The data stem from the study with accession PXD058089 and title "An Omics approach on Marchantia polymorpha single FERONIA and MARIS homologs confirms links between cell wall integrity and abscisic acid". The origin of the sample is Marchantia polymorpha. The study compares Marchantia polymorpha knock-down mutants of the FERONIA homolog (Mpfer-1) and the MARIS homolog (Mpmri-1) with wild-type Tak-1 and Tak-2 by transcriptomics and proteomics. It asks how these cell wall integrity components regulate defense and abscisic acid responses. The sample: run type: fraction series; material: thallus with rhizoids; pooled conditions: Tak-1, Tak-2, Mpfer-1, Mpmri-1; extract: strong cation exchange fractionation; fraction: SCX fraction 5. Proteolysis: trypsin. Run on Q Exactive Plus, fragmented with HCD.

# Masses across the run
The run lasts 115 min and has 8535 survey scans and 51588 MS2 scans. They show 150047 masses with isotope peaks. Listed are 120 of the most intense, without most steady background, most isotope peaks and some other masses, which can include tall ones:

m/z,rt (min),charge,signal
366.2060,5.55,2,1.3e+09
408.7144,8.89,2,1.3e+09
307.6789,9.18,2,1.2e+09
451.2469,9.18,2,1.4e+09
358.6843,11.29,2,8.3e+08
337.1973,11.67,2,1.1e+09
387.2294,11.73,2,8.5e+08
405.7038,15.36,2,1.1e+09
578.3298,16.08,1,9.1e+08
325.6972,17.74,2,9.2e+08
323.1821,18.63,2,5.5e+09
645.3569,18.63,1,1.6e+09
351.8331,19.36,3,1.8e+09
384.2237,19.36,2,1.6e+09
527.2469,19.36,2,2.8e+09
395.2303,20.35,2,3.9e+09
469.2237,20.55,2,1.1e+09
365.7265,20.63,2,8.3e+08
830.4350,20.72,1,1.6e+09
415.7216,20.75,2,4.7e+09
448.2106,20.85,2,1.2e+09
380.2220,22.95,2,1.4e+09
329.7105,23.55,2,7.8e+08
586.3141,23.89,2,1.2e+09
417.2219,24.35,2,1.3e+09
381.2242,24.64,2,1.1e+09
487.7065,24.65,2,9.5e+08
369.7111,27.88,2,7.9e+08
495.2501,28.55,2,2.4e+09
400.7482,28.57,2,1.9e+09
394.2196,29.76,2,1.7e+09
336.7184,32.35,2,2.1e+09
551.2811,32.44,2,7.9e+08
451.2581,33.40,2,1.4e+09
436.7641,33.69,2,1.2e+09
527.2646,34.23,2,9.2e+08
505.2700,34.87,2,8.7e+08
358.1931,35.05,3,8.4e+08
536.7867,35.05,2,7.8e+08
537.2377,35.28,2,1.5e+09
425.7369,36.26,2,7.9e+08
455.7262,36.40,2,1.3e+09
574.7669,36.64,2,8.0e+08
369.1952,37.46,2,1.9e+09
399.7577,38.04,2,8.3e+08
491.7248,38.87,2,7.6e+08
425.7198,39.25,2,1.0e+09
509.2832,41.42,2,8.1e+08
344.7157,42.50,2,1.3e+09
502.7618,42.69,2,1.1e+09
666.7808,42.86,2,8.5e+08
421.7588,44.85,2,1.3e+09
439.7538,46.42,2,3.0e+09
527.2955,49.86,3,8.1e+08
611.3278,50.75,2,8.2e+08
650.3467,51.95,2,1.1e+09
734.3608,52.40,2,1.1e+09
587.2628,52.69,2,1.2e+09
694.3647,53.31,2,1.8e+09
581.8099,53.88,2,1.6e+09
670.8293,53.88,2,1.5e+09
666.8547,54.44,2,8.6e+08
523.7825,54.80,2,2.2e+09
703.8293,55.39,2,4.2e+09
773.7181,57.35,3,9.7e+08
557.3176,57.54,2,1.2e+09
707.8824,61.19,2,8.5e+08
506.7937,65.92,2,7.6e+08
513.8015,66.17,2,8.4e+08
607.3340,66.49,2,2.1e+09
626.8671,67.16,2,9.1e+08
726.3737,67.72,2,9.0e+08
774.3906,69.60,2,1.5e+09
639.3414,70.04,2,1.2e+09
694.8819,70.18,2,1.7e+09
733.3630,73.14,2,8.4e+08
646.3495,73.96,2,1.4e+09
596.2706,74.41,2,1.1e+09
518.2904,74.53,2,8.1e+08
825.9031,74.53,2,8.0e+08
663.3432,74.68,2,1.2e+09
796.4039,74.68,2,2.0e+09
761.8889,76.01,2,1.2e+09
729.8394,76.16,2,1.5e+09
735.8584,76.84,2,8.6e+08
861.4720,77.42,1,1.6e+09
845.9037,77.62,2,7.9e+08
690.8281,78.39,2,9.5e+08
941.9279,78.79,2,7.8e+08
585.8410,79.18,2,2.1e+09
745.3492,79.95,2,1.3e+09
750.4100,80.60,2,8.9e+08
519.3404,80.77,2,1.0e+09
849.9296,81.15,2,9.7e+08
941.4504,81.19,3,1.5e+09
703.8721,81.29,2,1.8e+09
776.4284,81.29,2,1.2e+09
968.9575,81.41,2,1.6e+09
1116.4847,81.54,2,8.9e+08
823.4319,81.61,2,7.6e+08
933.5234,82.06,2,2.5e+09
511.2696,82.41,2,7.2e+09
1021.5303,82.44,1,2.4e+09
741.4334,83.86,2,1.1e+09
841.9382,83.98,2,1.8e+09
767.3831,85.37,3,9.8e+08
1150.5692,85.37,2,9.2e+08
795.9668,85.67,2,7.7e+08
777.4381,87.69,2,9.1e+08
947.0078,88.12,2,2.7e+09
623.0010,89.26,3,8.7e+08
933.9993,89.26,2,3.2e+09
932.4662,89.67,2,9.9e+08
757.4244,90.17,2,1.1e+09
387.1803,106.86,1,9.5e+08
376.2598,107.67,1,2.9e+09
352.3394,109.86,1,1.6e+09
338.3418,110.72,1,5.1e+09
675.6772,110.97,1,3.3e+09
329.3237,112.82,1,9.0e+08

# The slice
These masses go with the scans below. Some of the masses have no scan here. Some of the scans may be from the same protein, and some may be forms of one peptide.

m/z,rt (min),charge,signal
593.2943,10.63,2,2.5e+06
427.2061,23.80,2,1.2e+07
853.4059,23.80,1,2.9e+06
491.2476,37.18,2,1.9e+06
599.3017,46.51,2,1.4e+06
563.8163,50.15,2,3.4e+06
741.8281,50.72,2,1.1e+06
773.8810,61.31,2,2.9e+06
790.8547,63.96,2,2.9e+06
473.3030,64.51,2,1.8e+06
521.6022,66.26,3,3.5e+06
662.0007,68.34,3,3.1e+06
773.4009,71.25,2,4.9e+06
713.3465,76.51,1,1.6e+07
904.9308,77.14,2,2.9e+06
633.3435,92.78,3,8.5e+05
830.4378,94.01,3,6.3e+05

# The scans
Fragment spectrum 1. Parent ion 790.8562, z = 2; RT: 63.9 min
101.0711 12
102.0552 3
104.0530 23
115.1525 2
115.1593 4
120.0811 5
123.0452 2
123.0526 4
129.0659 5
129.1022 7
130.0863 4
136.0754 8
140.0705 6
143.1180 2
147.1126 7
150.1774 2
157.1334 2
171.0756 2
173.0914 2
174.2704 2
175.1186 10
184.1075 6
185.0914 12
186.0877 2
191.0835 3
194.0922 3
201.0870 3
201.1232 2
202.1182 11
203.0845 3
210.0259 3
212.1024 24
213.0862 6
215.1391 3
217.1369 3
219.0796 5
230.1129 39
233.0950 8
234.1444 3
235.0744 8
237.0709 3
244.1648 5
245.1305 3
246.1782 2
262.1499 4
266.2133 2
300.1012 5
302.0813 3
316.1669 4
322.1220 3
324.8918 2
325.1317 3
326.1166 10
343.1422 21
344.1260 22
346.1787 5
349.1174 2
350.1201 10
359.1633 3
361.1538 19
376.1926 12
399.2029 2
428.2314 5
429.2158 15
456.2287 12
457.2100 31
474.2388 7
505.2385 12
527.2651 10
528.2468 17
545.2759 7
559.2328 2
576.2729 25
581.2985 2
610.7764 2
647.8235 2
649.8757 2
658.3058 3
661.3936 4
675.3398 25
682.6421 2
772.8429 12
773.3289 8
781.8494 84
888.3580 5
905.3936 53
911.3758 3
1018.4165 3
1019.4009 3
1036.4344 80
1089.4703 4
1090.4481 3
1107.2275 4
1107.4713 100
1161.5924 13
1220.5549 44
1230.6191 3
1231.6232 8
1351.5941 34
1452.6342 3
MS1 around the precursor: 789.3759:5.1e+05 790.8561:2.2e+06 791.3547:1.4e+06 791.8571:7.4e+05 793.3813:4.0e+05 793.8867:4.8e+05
Matches:
1) QTMLAMDDVAENSR: confident
Protein: Auxin transport protein BIG (AXG93_4324s1370, A0A176VZX8)
Annotation:
101.0711  a1
102.0552  imm E
104.0530  imm M
173.0914  internal AE-CO
175.1186  y1
201.0870  internal AE
202.1182  a2
203.0845  internal AM
212.1024  b2-H2O
213.0862  b2-NH3
217.1369  internal ML-CO
230.1129  b2
233.0950  internal TM
245.1305  internal ML
262.1499  y2
316.1669  internal MLA
343.1422  b3-H2O
344.1260  b3-NH3
346.1787  internal TML
359.1633  y3-NH3
361.1538  b3
376.1926  y3
456.2287  b4-H2O
457.2100  b4-NH3
474.2388  b4
505.2385  y4
527.2651  b5-H2O
528.2468  b5-NH3
545.2759  b5
576.2729  y5
610.7764  y11++
658.3058  b6-H2O
675.3398  y6
773.3289  b7-H2O
781.8494  p-H2O++
888.3580  b8-H2O
905.3936  y8
1018.4165  y9-H2O
1019.4009  y9-NH3
1036.4344  y9
1089.4703  y10-H2O
1090.4481  y10-NH3
1107.4713  y10
1220.5549  y11
1351.5941  y12
1452.6342  y13

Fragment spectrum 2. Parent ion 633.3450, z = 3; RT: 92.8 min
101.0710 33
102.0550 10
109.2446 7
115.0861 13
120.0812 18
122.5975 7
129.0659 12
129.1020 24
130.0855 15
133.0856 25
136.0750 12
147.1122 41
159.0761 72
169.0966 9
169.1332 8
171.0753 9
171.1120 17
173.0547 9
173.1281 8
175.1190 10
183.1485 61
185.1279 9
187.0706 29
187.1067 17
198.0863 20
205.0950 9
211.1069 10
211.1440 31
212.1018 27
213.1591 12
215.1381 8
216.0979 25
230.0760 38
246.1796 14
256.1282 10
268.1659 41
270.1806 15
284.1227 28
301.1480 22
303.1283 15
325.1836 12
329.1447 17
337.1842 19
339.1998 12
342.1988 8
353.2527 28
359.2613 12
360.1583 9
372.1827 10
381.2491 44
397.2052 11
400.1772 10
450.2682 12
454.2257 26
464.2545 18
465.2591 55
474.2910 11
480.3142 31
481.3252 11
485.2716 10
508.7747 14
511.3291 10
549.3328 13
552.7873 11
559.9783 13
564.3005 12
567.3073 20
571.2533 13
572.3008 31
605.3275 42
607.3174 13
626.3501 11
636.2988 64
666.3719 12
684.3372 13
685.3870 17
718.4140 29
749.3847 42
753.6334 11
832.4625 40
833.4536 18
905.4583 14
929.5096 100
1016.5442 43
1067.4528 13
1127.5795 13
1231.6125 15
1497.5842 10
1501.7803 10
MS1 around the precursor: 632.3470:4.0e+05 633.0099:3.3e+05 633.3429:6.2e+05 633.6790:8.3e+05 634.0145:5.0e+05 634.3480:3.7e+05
Matches:
1) DAPIGIVSQSPNIMDLVK isolated at M+1: confident
Protein: Phytochrome (AXG93_4343s1370, A0A176VU89)
Annotation:
101.0710  imm Q
129.1020  y1-H2O
130.0855  y1-NH3
147.1122  y1
159.0761  a2
187.0706  b2
246.1796  y2
256.1282  a3
268.1659  internal PIG
270.1806  internal GIV
284.1227  b3
303.1283  internal SQS
325.1836  internal PNI
339.1998  internal APIG
359.2613  y3
360.1583  internal IMD
381.2491  internal PIGI
397.2052  b4
454.2257  b5
465.2591  y8++
474.2910  y4
480.3142  internal PIGIV
508.7747  y9++
564.3005  y10-NH3++
567.3073  b6
571.2533  internal PNIMD
605.3275  y5
607.3174  y11-H2O++
666.3719  b7
684.3372  internal PNIMDL
718.4140  y6
832.4625  y7
929.5096  y8
1016.5442  y9
1127.5795  y10-NH3
1231.6125  y11

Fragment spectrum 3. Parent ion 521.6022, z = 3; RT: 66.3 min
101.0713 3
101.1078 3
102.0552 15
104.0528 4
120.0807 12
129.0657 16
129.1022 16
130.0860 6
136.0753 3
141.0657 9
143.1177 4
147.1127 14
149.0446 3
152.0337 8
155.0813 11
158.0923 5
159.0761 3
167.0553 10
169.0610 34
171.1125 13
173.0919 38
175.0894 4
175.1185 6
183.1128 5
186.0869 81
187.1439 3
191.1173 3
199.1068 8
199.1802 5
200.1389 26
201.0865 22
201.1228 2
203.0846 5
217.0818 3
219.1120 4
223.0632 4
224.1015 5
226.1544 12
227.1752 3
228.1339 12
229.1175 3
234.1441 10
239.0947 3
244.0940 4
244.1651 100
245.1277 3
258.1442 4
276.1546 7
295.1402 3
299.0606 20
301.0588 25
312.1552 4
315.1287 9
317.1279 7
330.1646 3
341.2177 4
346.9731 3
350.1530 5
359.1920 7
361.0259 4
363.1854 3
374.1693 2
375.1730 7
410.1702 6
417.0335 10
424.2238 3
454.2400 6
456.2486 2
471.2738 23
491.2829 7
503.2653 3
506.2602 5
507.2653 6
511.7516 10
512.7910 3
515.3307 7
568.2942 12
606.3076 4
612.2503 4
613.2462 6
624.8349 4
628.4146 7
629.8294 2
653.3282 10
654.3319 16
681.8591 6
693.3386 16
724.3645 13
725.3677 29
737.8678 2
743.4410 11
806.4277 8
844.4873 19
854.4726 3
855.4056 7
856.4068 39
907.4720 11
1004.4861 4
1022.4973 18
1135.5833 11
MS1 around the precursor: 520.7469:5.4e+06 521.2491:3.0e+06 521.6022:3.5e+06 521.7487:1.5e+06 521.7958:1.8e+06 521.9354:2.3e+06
Matches:
1) AENLLDTLSDKESK: confident
Protein: Auxin transport protein BIG (AXG93_4324s1370, A0A176VZX8)
Annotation:
101.1078  imm K
102.0552  imm E
129.1022  y1-H2O
130.0860  y1-NH3
147.1127  y1
173.0919  a2
201.0865  b2
234.1441  y2
312.1552  internal LDT-H2O
315.1287  b3
330.1646  internal LDT
341.2177  internal NLL
363.1854  y3
454.2400  y8++
491.2829  y4
511.7516  y9++
568.2942  y10++
606.3076  y5
624.8349  y11++
681.8591  y12++
693.3386  y6
737.8678  y13-NH3++
806.4277  y7
907.4720  y8
1004.4861  y9-H2O
1022.4973  y9
1135.5833  y10
Likely co-fragmented peptide: GQMAFFDPK/2 at m/z 520.75, with b2 186.0869, y2 244.1651, b3 317.1279, y3 359.1920, y4 506.2602, y5 653.3282, y6 724.3645, y7 855.4056

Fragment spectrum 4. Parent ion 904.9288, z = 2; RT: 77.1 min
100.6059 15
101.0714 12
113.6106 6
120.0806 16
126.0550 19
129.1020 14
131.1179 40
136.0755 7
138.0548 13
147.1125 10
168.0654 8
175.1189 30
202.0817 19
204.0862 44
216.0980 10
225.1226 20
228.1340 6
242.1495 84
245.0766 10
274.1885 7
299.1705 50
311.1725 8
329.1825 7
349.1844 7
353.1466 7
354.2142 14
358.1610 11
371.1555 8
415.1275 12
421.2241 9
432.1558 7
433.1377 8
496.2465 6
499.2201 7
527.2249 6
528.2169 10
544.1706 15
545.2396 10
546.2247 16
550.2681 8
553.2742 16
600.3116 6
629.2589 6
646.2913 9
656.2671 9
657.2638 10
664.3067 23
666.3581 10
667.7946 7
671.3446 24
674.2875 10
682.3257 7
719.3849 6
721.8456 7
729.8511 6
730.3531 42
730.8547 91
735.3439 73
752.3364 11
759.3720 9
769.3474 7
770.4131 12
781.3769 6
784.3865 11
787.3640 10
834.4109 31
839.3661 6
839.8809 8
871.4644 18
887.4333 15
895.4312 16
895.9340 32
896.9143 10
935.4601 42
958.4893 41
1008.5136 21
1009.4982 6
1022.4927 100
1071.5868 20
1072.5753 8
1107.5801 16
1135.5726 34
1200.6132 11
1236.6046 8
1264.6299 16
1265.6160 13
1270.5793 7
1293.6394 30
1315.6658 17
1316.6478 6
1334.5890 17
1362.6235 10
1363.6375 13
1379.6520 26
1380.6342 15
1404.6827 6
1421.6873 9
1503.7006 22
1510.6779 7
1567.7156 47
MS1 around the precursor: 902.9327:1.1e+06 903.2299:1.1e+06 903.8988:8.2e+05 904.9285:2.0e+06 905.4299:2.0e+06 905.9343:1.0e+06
Matches:
1) LQGMDELSTVANEM[+15.9949]VR: confident
Protein: Phytochrome (AXG93_4343s1370, A0A176VU89)
Annotation:
101.0714  imm Q
175.1189  y1
225.1226  b2-NH3
242.1495  b2
245.0766  internal DE
274.1885  y2
299.1705  b3
358.1610  internal DEL
421.2241  y3
432.1558  internal QGMD
433.1377  internal GMDE
527.2249  b5-H2O
528.2169  b5-NH3
545.2396  b5
550.2681  y4
600.3116  y5-CH4SO
646.2913  y5-H2O
656.2671  b6-H2O
657.2638  b6-NH3
664.3067  y5
671.3446  y6-CH4SO
674.2875  b6
735.3439  y6
759.3720  a7
769.3474  b7-H2O
770.4131  y7-CH4SO
787.3640  b7
834.4109  y7
839.8809  y15-NH3++
871.4644  y8-CH4SO
895.9340  p-H2O++
935.4601  y8
958.4893  y9-CH4SO
1022.4927  y9
1135.5726  y10
1200.6132  y11-CH4SO
1264.6299  y11
1362.6235  y12-NH3
1363.6375  y12-NH3 isotope
1379.6520  y12
1503.7006  y14-CH4SO
1510.6779  y13
1567.7156  y14

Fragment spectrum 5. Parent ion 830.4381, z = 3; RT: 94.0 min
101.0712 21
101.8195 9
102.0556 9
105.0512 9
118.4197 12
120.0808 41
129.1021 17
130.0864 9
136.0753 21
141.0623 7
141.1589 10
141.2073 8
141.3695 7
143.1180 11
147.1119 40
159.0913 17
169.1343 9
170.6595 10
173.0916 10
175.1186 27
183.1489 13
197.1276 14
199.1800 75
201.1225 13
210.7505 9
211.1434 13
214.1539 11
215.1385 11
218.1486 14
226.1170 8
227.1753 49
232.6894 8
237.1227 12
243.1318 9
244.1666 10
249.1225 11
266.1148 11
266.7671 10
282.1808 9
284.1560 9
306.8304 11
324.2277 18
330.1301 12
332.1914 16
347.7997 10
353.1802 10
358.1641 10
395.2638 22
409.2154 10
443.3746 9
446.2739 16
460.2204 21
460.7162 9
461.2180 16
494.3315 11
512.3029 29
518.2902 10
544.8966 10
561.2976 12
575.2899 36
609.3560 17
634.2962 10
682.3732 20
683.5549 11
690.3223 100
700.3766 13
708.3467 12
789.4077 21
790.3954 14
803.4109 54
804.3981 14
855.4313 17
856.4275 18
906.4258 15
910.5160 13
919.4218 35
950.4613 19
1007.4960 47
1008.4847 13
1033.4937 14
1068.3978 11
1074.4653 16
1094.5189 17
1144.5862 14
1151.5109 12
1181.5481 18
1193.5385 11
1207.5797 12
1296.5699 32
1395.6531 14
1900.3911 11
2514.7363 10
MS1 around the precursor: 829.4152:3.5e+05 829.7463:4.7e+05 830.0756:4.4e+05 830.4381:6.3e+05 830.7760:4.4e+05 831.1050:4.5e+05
Matches:
1) LIETATAPILAVDSSGFIN[+0.9840]GWNAK: confident
Protein: Phytochrome (AXG93_4343s1370, A0A176VU89)
Annotation:
102.0556  imm E
120.0808  imm F
129.1021  y1-H2O
130.0864  y1-NH3
147.1119  y1
159.0913  imm W
173.0916  internal TA
183.1489  internal PI-CO
199.1800  a2
201.1225  y2-NH3
211.1434  internal PI
215.1385  internal IE-CO
218.1486  y2
227.1753  b2
243.1318  internal IE
282.1808  internal API
324.2277  internal PIL
332.1914  y3
395.2638  internal APIL
494.3315  internal PILAV
575.2899  y5
609.3560  internal PILAVD
682.3732  b7-H2O
690.3223  y6
700.3766  b7
790.3954  y15++
803.4109  y7
910.5160  b9
950.4613  y8
1007.4960  y9
1008.4847  y20-NH3++
1094.5189  y10
1181.5481  y11
1296.5699  y12
1395.6531  y13

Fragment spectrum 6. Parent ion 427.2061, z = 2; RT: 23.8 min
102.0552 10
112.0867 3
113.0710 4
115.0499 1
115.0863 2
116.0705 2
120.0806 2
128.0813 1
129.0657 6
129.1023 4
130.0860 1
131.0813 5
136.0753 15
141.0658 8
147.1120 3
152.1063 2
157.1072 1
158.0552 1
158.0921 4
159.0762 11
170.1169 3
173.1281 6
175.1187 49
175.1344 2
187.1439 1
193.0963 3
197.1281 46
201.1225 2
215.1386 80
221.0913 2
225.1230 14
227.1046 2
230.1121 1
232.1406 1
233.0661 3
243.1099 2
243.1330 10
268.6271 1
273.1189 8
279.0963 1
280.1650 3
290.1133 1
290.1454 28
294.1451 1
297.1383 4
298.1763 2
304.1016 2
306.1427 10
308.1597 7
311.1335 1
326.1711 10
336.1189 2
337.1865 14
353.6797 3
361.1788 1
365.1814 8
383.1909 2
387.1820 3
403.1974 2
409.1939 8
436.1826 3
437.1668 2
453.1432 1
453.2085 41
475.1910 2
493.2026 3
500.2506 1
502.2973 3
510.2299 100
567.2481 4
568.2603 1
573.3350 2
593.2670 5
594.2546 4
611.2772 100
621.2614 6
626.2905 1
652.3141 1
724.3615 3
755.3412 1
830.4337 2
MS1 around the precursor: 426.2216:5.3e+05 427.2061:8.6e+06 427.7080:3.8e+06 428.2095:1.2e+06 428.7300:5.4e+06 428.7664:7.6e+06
Matches:
1) ELTGYDR: confident
Protein: Phytochrome (AXG93_4343s1370, A0A176VU89)
Annotation:
102.0552  a1
112.0867  imm R-NH3
131.0813  internal TG-CO
136.0753  imm Y
141.0658  internal TG-H2O
157.1072  y1-H2O
158.0921  y1-NH3
159.0762  internal TG
175.1187  y1
193.0963  internal GY-CO
215.1386  a2
221.0913  internal GY
225.1230  b2-H2O
243.1330  b2
273.1189  y2-NH3
279.0963  internal YD
290.1454  y2
297.1383  y5-H2O++
306.1427  y5++
326.1711  b3-H2O
336.1189  internal GYD
353.6797  y6-H2O++
383.1909  b4-H2O
436.1826  y3-NH3
437.1668  internal TGYD
453.2085  y3
493.2026  y4-NH3
510.2299  y4
593.2670  y5-H2O
594.2546  y5-NH3
611.2772  y5
724.3615  y6

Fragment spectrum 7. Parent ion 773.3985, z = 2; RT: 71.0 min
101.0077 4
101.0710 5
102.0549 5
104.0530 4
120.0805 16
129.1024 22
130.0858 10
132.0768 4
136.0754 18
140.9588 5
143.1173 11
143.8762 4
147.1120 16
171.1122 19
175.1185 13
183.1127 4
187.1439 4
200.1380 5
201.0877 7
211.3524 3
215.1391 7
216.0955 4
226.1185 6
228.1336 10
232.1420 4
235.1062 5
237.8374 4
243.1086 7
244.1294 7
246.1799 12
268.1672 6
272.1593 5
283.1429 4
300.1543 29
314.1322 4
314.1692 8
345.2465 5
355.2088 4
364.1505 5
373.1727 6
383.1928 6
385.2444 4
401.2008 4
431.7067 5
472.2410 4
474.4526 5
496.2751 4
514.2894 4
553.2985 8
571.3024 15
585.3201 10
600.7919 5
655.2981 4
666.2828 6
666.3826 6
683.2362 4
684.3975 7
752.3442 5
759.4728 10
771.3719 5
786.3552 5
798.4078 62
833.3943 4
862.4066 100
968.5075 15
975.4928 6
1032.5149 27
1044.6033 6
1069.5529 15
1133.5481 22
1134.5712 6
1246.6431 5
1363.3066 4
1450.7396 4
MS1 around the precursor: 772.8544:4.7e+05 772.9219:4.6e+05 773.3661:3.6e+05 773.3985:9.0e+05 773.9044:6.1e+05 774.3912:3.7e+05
Matches:
1) VAELTGLPVSEAM[+15.9949]GR: confident
Protein: Phytochrome (AXG93_4343s1370, A0A176VU89)
Annotation:
102.0549  imm E
104.0530  imm M
143.1173  a2
171.1122  b2
175.1185  y1
187.1439  internal LT-CO
201.0877  internal AE
215.1391  internal LT
232.1420  y2
268.1672  internal GLP
272.1593  a3
300.1543  b3
314.1692  internal AEL
385.2444  internal LTGL
401.2008  internal ELTG
431.7067  y8++
496.2751  b5-H2O
514.2894  b5
553.2985  b6-H2O
571.3024  b6
666.2828  y6
666.3826  b7-H2O
684.3975  b7
798.4078  y8-CH4SO
862.4066  y8
968.5075  y10-CH4SO
975.4928  y9
1032.5149  y10
1133.5481  y11
1246.6431  y12
Likely co-fragmented peptide: KDEGAGEVPVAFVVK/2 at m/z 772.92, with y1 147.1120, b2 244.1294, y2 246.1799, y3 345.2465, b3 373.1727, y7 759.4728, y10 1044.6033

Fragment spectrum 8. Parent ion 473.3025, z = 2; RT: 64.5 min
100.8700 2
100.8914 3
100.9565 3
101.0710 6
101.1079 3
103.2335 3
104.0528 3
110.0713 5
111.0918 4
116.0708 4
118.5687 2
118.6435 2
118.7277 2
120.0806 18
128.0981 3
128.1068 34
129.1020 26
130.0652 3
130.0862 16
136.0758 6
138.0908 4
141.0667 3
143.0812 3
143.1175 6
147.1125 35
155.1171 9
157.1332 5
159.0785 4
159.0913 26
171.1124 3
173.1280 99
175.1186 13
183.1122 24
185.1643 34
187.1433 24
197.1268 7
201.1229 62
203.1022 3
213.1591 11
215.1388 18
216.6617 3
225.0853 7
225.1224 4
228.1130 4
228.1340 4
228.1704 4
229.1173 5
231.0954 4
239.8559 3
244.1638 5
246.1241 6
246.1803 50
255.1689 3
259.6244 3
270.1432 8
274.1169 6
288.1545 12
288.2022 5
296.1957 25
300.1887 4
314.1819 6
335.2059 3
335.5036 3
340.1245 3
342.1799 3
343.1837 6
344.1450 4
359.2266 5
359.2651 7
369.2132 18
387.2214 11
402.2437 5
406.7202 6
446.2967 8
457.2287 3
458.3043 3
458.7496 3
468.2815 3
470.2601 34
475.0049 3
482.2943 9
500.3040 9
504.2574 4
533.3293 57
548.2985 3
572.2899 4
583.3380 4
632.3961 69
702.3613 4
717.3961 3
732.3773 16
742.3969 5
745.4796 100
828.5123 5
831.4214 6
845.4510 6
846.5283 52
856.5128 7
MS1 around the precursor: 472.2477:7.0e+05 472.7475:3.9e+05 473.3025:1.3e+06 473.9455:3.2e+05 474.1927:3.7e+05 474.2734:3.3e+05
Matches:
1) VTLVSSIVK: confident
Protein: Auxin transport protein BIG (AXG93_4324s1370, A0A176VZX8)
Annotation:
101.1079  imm K
129.1020  y1-H2O
130.0862  y1-NH3
147.1125  y1
173.1280  a2
183.1122  b2-H2O
185.1643  internal LV-CO
201.1229  b2
213.1591  internal LV
215.1388  y4-NH3++
228.1704  y2-H2O
246.1803  y2
270.1432  internal SSI-H2O
288.1545  internal SSI
296.1957  b3-H2O
300.1887  internal LVS
359.2651  y3
387.2214  internal LVSS
446.2967  y4
482.2943  b5-H2O
500.3040  b5
533.3293  y5
632.3961  y6
745.4796  y7
828.5123  y8-H2O
846.5283  y8

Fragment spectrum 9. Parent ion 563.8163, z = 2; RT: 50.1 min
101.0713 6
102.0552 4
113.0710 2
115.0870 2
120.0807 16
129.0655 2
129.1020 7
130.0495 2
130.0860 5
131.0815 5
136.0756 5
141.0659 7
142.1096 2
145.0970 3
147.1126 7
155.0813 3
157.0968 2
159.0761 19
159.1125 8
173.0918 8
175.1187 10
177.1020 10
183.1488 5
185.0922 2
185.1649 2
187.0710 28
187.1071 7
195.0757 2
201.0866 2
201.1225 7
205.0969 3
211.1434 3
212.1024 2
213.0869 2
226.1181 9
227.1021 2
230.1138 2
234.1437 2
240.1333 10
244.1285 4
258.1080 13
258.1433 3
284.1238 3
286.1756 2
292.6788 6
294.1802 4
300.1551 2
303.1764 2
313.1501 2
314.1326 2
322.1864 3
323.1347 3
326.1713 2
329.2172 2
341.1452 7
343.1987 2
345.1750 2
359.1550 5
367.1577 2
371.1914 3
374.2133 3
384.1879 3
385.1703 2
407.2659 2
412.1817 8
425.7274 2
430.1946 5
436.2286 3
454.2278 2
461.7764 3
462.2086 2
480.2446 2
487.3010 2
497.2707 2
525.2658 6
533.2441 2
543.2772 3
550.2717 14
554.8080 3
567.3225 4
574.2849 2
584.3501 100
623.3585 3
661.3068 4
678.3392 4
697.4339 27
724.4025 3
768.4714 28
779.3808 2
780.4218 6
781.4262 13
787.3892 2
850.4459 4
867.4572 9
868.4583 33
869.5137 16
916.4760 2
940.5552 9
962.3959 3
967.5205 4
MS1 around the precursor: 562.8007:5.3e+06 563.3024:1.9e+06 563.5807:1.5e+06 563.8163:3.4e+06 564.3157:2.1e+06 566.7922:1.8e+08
Matches:
1) GEATALPLAQR: confident
Protein: Auxin transport protein BIG (AXG93_4324s1370, A0A176VZX8)
Annotation:
101.0713  imm Q
102.0552  imm E
145.0970  internal AT-CO
155.0813  internal AT-H2O
159.0761  a2
173.0918  internal AT
175.1187  y1
183.1488  internal LP-CO
187.0710  b2
201.0866  internal EA
211.1434  internal LP
226.1181  internal ATA-H2O
230.1138  a3
244.1285  internal ATA
258.1080  b3
286.1756  internal TAL
292.6788  y5++
303.1764  y2
341.1452  b4-H2O
359.1550  b4
374.2133  y3
412.1817  b5-H2O
430.1946  b5
461.7764  y9-H2O++
487.3010  y4
525.2658  b6-H2O
543.2772  b6
554.8080  p-H2O++
567.3225  y5-NH3
584.3501  y5
697.4339  y6
768.4714  y7
869.5137  y8
940.5552  y9

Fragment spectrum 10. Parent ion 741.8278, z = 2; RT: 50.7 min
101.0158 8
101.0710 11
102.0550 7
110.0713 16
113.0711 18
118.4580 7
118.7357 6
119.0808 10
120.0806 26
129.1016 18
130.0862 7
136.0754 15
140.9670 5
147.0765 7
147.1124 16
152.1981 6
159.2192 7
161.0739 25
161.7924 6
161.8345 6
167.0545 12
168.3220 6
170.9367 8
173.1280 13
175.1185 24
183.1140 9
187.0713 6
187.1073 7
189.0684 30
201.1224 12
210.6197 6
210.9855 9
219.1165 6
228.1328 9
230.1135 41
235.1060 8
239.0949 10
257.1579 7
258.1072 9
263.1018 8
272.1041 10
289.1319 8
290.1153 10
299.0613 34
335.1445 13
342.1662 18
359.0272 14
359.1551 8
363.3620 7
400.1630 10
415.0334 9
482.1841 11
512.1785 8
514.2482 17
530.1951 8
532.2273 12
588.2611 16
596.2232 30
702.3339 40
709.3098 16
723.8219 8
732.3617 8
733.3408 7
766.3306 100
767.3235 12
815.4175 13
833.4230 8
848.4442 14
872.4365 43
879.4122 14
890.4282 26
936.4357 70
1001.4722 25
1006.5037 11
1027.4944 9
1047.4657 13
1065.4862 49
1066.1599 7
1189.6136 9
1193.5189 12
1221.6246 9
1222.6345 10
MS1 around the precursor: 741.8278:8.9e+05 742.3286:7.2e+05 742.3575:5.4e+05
Matches:
1) GMTQEGLGLNM[+15.9949]C[+57.0215]R: confident
Protein: Phytochrome (AXG93_4343s1370, A0A176VU89)
Annotation:
101.0710  imm Q
102.0550  imm E
161.0739  a2
175.1185  y1
189.0684  b2
228.1328  internal GLG
272.1041  b3-H2O
290.1153  b3
335.1445  y2
359.1551  internal TQE
400.1630  b4-H2O
482.1841  y3
530.1951  b5-NH3
532.2273  y4-CH4SO
588.2611  y10-H2O++
596.2232  y4
702.3339  y6-CH4SO
709.3098  y5
766.3306  y6
815.4175  y7-CH4SO
872.4365  y8-CH4SO
879.4122  y7
936.4357  y8
1001.4722  b10
1047.4657  y9-H2O
1065.4862  y9

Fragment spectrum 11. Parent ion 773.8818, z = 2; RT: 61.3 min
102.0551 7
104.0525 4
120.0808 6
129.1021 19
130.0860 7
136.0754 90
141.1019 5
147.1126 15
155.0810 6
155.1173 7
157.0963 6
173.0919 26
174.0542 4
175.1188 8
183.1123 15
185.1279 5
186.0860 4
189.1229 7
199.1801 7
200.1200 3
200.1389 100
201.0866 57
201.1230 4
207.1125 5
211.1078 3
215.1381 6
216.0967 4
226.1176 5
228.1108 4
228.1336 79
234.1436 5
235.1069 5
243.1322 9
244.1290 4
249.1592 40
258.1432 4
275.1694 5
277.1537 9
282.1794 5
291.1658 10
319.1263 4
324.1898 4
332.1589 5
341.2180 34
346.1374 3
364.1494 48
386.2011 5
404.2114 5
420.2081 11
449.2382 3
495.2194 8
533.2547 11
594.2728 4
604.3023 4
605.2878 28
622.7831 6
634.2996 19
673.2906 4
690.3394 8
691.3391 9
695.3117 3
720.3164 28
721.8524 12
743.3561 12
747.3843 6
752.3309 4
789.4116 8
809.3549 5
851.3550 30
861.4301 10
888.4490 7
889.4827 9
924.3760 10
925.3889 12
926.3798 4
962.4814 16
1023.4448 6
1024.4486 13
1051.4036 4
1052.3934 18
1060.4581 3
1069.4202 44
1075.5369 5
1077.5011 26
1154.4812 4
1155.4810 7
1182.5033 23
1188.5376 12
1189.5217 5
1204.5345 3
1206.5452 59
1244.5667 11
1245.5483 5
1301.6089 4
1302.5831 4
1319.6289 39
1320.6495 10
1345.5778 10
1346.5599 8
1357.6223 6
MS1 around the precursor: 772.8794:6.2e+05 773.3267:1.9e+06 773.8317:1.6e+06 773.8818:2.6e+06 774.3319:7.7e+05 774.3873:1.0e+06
Matches:
1) NLIEDTNLTEEQK: confident
Protein: Phytochrome (AXG93_4343s1370, A0A176VU89)
Annotation:
102.0551  imm E
129.1021  y1-H2O
130.0860  y1-NH3
147.1126  y1
200.1389  a2
211.1078  b2-NH3
228.1336  b2
258.1432  y2-NH3
275.1694  y2
324.1898  b3-NH3
341.2180  b3
386.2011  y3-H2O
404.2114  y3
533.2547  y4
634.2996  y5
747.3843  y6
861.4301  y7
962.4814  y8
1077.5011  y9
1188.5376  y10-H2O
1189.5217  y10-NH3
1206.5452  y10
1301.6089  y11-H2O
1319.6289  y11

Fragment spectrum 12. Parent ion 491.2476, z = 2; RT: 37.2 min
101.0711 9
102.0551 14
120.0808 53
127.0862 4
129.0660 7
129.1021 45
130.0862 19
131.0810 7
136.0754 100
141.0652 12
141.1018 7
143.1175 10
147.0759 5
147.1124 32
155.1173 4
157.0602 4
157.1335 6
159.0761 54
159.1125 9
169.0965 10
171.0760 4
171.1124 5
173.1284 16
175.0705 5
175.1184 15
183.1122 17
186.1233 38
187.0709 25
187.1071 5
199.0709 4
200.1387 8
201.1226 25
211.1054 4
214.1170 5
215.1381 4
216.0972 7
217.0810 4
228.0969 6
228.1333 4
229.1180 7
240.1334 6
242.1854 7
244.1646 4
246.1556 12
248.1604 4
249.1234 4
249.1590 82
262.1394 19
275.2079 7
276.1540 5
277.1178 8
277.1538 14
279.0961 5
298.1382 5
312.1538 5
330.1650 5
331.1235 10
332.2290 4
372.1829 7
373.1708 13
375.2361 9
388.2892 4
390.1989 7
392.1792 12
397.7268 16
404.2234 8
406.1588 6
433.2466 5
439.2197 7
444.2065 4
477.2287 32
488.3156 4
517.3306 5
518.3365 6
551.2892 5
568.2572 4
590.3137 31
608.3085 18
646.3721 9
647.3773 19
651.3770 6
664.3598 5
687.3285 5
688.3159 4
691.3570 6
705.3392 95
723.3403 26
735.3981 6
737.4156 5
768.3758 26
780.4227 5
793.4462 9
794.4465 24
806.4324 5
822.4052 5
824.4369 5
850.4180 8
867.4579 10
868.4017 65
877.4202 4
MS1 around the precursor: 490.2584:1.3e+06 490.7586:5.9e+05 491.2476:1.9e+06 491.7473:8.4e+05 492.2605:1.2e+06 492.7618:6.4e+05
Matches:
1) IYDLSQDK: confident
Protein: Auxin transport protein BIG (AXG93_4324s1370, A0A176VZX8)
Annotation:
101.0711  imm Q
129.1021  y1-H2O
130.0862  y1-NH3
136.0754  imm Y
147.1124  y1
249.1590  a2
262.1394  y2
277.1538  b2
331.1235  internal SQD
372.1829  y3-H2O
373.1708  y3-NH3
390.1989  y3
392.1792  b3
444.2065  internal DLSQ
477.2287  y4
590.3137  y5
687.3285  y6-H2O
688.3159  y6-NH3
705.3392  y6
868.4017  y7
Likely co-fragmented peptide: ASVDGFSAAR/2 at m/z 490.74, with b2 159.0761, y1 175.1184, y2 246.1556, y4 404.2234, y5 551.2892, y7 723.3403, y8 822.4052

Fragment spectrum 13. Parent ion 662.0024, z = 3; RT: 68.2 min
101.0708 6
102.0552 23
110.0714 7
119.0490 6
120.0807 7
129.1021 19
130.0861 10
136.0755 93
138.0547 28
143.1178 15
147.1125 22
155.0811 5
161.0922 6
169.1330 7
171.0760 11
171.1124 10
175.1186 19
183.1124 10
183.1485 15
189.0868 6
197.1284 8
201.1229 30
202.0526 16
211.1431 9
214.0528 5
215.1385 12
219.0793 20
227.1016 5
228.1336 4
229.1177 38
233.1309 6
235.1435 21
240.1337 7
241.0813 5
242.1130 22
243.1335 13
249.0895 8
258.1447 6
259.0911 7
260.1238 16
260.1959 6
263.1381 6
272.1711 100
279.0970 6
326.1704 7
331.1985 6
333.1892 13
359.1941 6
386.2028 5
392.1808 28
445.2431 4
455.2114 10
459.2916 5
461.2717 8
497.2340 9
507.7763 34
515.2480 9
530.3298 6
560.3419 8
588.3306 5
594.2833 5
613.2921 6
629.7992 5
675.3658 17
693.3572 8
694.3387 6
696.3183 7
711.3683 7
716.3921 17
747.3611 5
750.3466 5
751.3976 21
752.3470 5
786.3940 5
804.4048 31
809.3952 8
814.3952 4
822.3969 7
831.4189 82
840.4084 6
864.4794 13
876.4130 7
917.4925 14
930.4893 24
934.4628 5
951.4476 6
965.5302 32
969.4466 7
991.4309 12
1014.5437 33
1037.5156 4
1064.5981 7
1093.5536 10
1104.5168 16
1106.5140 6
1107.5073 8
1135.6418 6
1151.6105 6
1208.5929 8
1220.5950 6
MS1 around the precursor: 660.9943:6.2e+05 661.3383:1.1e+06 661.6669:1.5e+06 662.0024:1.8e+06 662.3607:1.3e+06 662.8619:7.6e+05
Matches: no confident match

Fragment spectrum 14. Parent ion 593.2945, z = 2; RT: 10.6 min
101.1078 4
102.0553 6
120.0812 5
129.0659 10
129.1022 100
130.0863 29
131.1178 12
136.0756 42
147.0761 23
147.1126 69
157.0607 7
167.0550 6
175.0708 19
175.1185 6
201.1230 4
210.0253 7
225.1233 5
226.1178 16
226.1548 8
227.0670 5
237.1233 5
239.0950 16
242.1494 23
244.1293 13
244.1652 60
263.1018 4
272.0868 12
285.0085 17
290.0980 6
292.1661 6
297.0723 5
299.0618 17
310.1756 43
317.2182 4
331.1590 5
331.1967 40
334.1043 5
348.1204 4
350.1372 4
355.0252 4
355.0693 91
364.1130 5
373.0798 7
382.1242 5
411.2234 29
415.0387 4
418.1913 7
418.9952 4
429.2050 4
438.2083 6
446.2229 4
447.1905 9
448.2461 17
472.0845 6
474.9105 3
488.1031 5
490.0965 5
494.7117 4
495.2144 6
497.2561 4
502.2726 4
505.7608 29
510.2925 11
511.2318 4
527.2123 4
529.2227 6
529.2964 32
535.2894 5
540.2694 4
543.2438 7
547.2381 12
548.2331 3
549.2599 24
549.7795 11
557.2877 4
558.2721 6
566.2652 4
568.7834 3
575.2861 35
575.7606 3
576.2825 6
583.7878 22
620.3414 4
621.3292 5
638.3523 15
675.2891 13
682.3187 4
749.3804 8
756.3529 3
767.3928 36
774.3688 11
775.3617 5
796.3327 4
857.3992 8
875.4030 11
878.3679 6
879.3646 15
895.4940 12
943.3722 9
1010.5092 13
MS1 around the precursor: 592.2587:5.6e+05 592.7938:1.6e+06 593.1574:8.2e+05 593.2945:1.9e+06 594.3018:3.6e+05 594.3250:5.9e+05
Matches:
1) SSDKEQVTYK isolated at M+1: confident
Protein: Auxin transport protein BIG (AXG93_4324s1370, A0A176VZX8)
Annotation:
101.1078  imm K
102.0553  imm E
129.1022  y1-H2O
130.0863  y1-NH3
136.0756  imm Y
147.0761  a2
147.1126  y1
157.0607  b2-H2O
175.0708  b2
201.1230  internal VT
244.1293  internal DK
272.0868  b3-H2O
290.0980  b3
292.1661  y2-H2O
310.1756  y2
331.1590  internal SDK
411.2234  y3
418.1913  b4
429.2050  b8-H2O++
438.2083  b8++
448.2461  y7++
505.7608  y8++
510.2925  y4
511.2318  b9-NH3++
529.2227  b5-H2O
540.2694  y9-H2O++
547.2381  b5
583.7878  p-H2O++
620.3414  y5-H2O
621.3292  y5-NH3
638.3523  y5
675.2891  b6
749.3804  y6-H2O
756.3529  b7-H2O
767.3928  y6
774.3688  b7
857.3992  b8-H2O
875.4030  b8
895.4940  y7
1010.5092  y8

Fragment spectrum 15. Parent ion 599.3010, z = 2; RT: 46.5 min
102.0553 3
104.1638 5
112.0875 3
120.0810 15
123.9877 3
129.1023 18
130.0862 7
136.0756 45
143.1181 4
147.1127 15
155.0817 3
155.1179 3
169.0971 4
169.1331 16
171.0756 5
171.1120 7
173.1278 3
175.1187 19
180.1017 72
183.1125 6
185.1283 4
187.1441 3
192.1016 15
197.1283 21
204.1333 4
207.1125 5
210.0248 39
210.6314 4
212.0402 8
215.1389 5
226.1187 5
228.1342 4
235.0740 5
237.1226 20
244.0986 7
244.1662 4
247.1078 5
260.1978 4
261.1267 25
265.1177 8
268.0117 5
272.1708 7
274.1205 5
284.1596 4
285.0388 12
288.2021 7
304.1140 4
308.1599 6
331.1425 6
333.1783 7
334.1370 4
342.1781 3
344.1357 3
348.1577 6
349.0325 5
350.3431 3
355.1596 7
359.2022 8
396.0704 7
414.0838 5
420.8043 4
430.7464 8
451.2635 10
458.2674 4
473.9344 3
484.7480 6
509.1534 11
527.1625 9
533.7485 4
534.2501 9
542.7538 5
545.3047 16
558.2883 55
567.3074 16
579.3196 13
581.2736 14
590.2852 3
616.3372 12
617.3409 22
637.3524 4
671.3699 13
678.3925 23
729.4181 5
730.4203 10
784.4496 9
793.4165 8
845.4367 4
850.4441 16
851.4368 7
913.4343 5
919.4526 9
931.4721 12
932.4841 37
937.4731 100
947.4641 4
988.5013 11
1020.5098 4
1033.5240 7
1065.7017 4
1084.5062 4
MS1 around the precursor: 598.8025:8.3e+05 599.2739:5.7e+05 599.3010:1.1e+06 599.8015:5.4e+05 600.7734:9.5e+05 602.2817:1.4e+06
Matches:
1) LM[+15.9949]SGDVQYIR: confident
Protein: Phytochrome (AXG93_4343s1370, A0A176VU89)
Annotation:
112.0875  imm R-NH3
136.0756  imm Y
175.1187  y1
197.1283  b2-CH4SO
261.1267  b2
284.1596  b3-CH4SO
288.2021  y2
348.1577  b3
451.2635  y3
533.7485  y9-H2O++
534.2501  y9-NH3++
542.7538  y9++
579.3196  y4
590.2852  p-H2O++
678.3925  y5
793.4165  y6
850.4441  y7
919.4526  y8-H2O
937.4731  y8
1020.5098  y9-CH4SO
1084.5062  y9

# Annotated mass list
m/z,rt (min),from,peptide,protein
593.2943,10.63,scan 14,SSDKEQVTYK isolated at M+1,Auxin transport protein BIG (A0A176VZX8)
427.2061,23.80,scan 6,ELTGYDR,Phytochrome (A0A176VU89)
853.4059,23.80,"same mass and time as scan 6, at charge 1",ELTGYDR,Phytochrome (A0A176VU89)
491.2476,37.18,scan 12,IYDLSQDK,Auxin transport protein BIG (A0A176VZX8)
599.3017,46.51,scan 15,LM[+15.9949]SGDVQYIR,Phytochrome (A0A176VU89)
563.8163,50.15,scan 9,GEATALPLAQR,Auxin transport protein BIG (A0A176VZX8)
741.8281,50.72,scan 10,GMTQEGLGLNM[+15.9949]C[+57.0215]R,Phytochrome (A0A176VU89)
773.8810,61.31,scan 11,NLIEDTNLTEEQK,Phytochrome (A0A176VU89)
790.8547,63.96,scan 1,QTMLAMDDVAENSR,Auxin transport protein BIG (A0A176VZX8)
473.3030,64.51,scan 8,VTLVSSIVK,Auxin transport protein BIG (A0A176VZX8)
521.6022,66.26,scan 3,AENLLDTLSDKESK,Auxin transport protein BIG (A0A176VZX8)
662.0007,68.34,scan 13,unknown,-
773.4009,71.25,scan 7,VAELTGLPVSEAM[+15.9949]GR,Phytochrome (A0A176VU89)
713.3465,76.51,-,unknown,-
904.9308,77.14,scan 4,LQGMDELSTVANEM[+15.9949]VR,Phytochrome (A0A176VU89)
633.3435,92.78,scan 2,DAPIGIVSQSPNIMDLVK isolated at M+1,Phytochrome (A0A176VU89)
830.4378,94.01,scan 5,LIETATAPILAVDSSGFIN[+0.9840]GWNAK,Phytochrome (A0A176VU89)

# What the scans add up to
- Scans 1, 3, 8, 9, 12 and 14: 6 peptides of Auxin transport protein BIG (AXG93_4324s1370, A0A176VZX8). These scans cover residues 268-276, 1970-1977, 2641-2654, 3059-3068, 3910-3920 and 4737-4750 of its 5254 residues.
- Scans 2, 4, 5, 6, 7, 10, 11 and 15: 8 peptides of Phytochrome (AXG93_4343s1370, A0A176VU89). These scans cover residues 231-237, 423-440, 604-658, 915-927, 1075-1087 and 1092-1101 of its 1126 residues.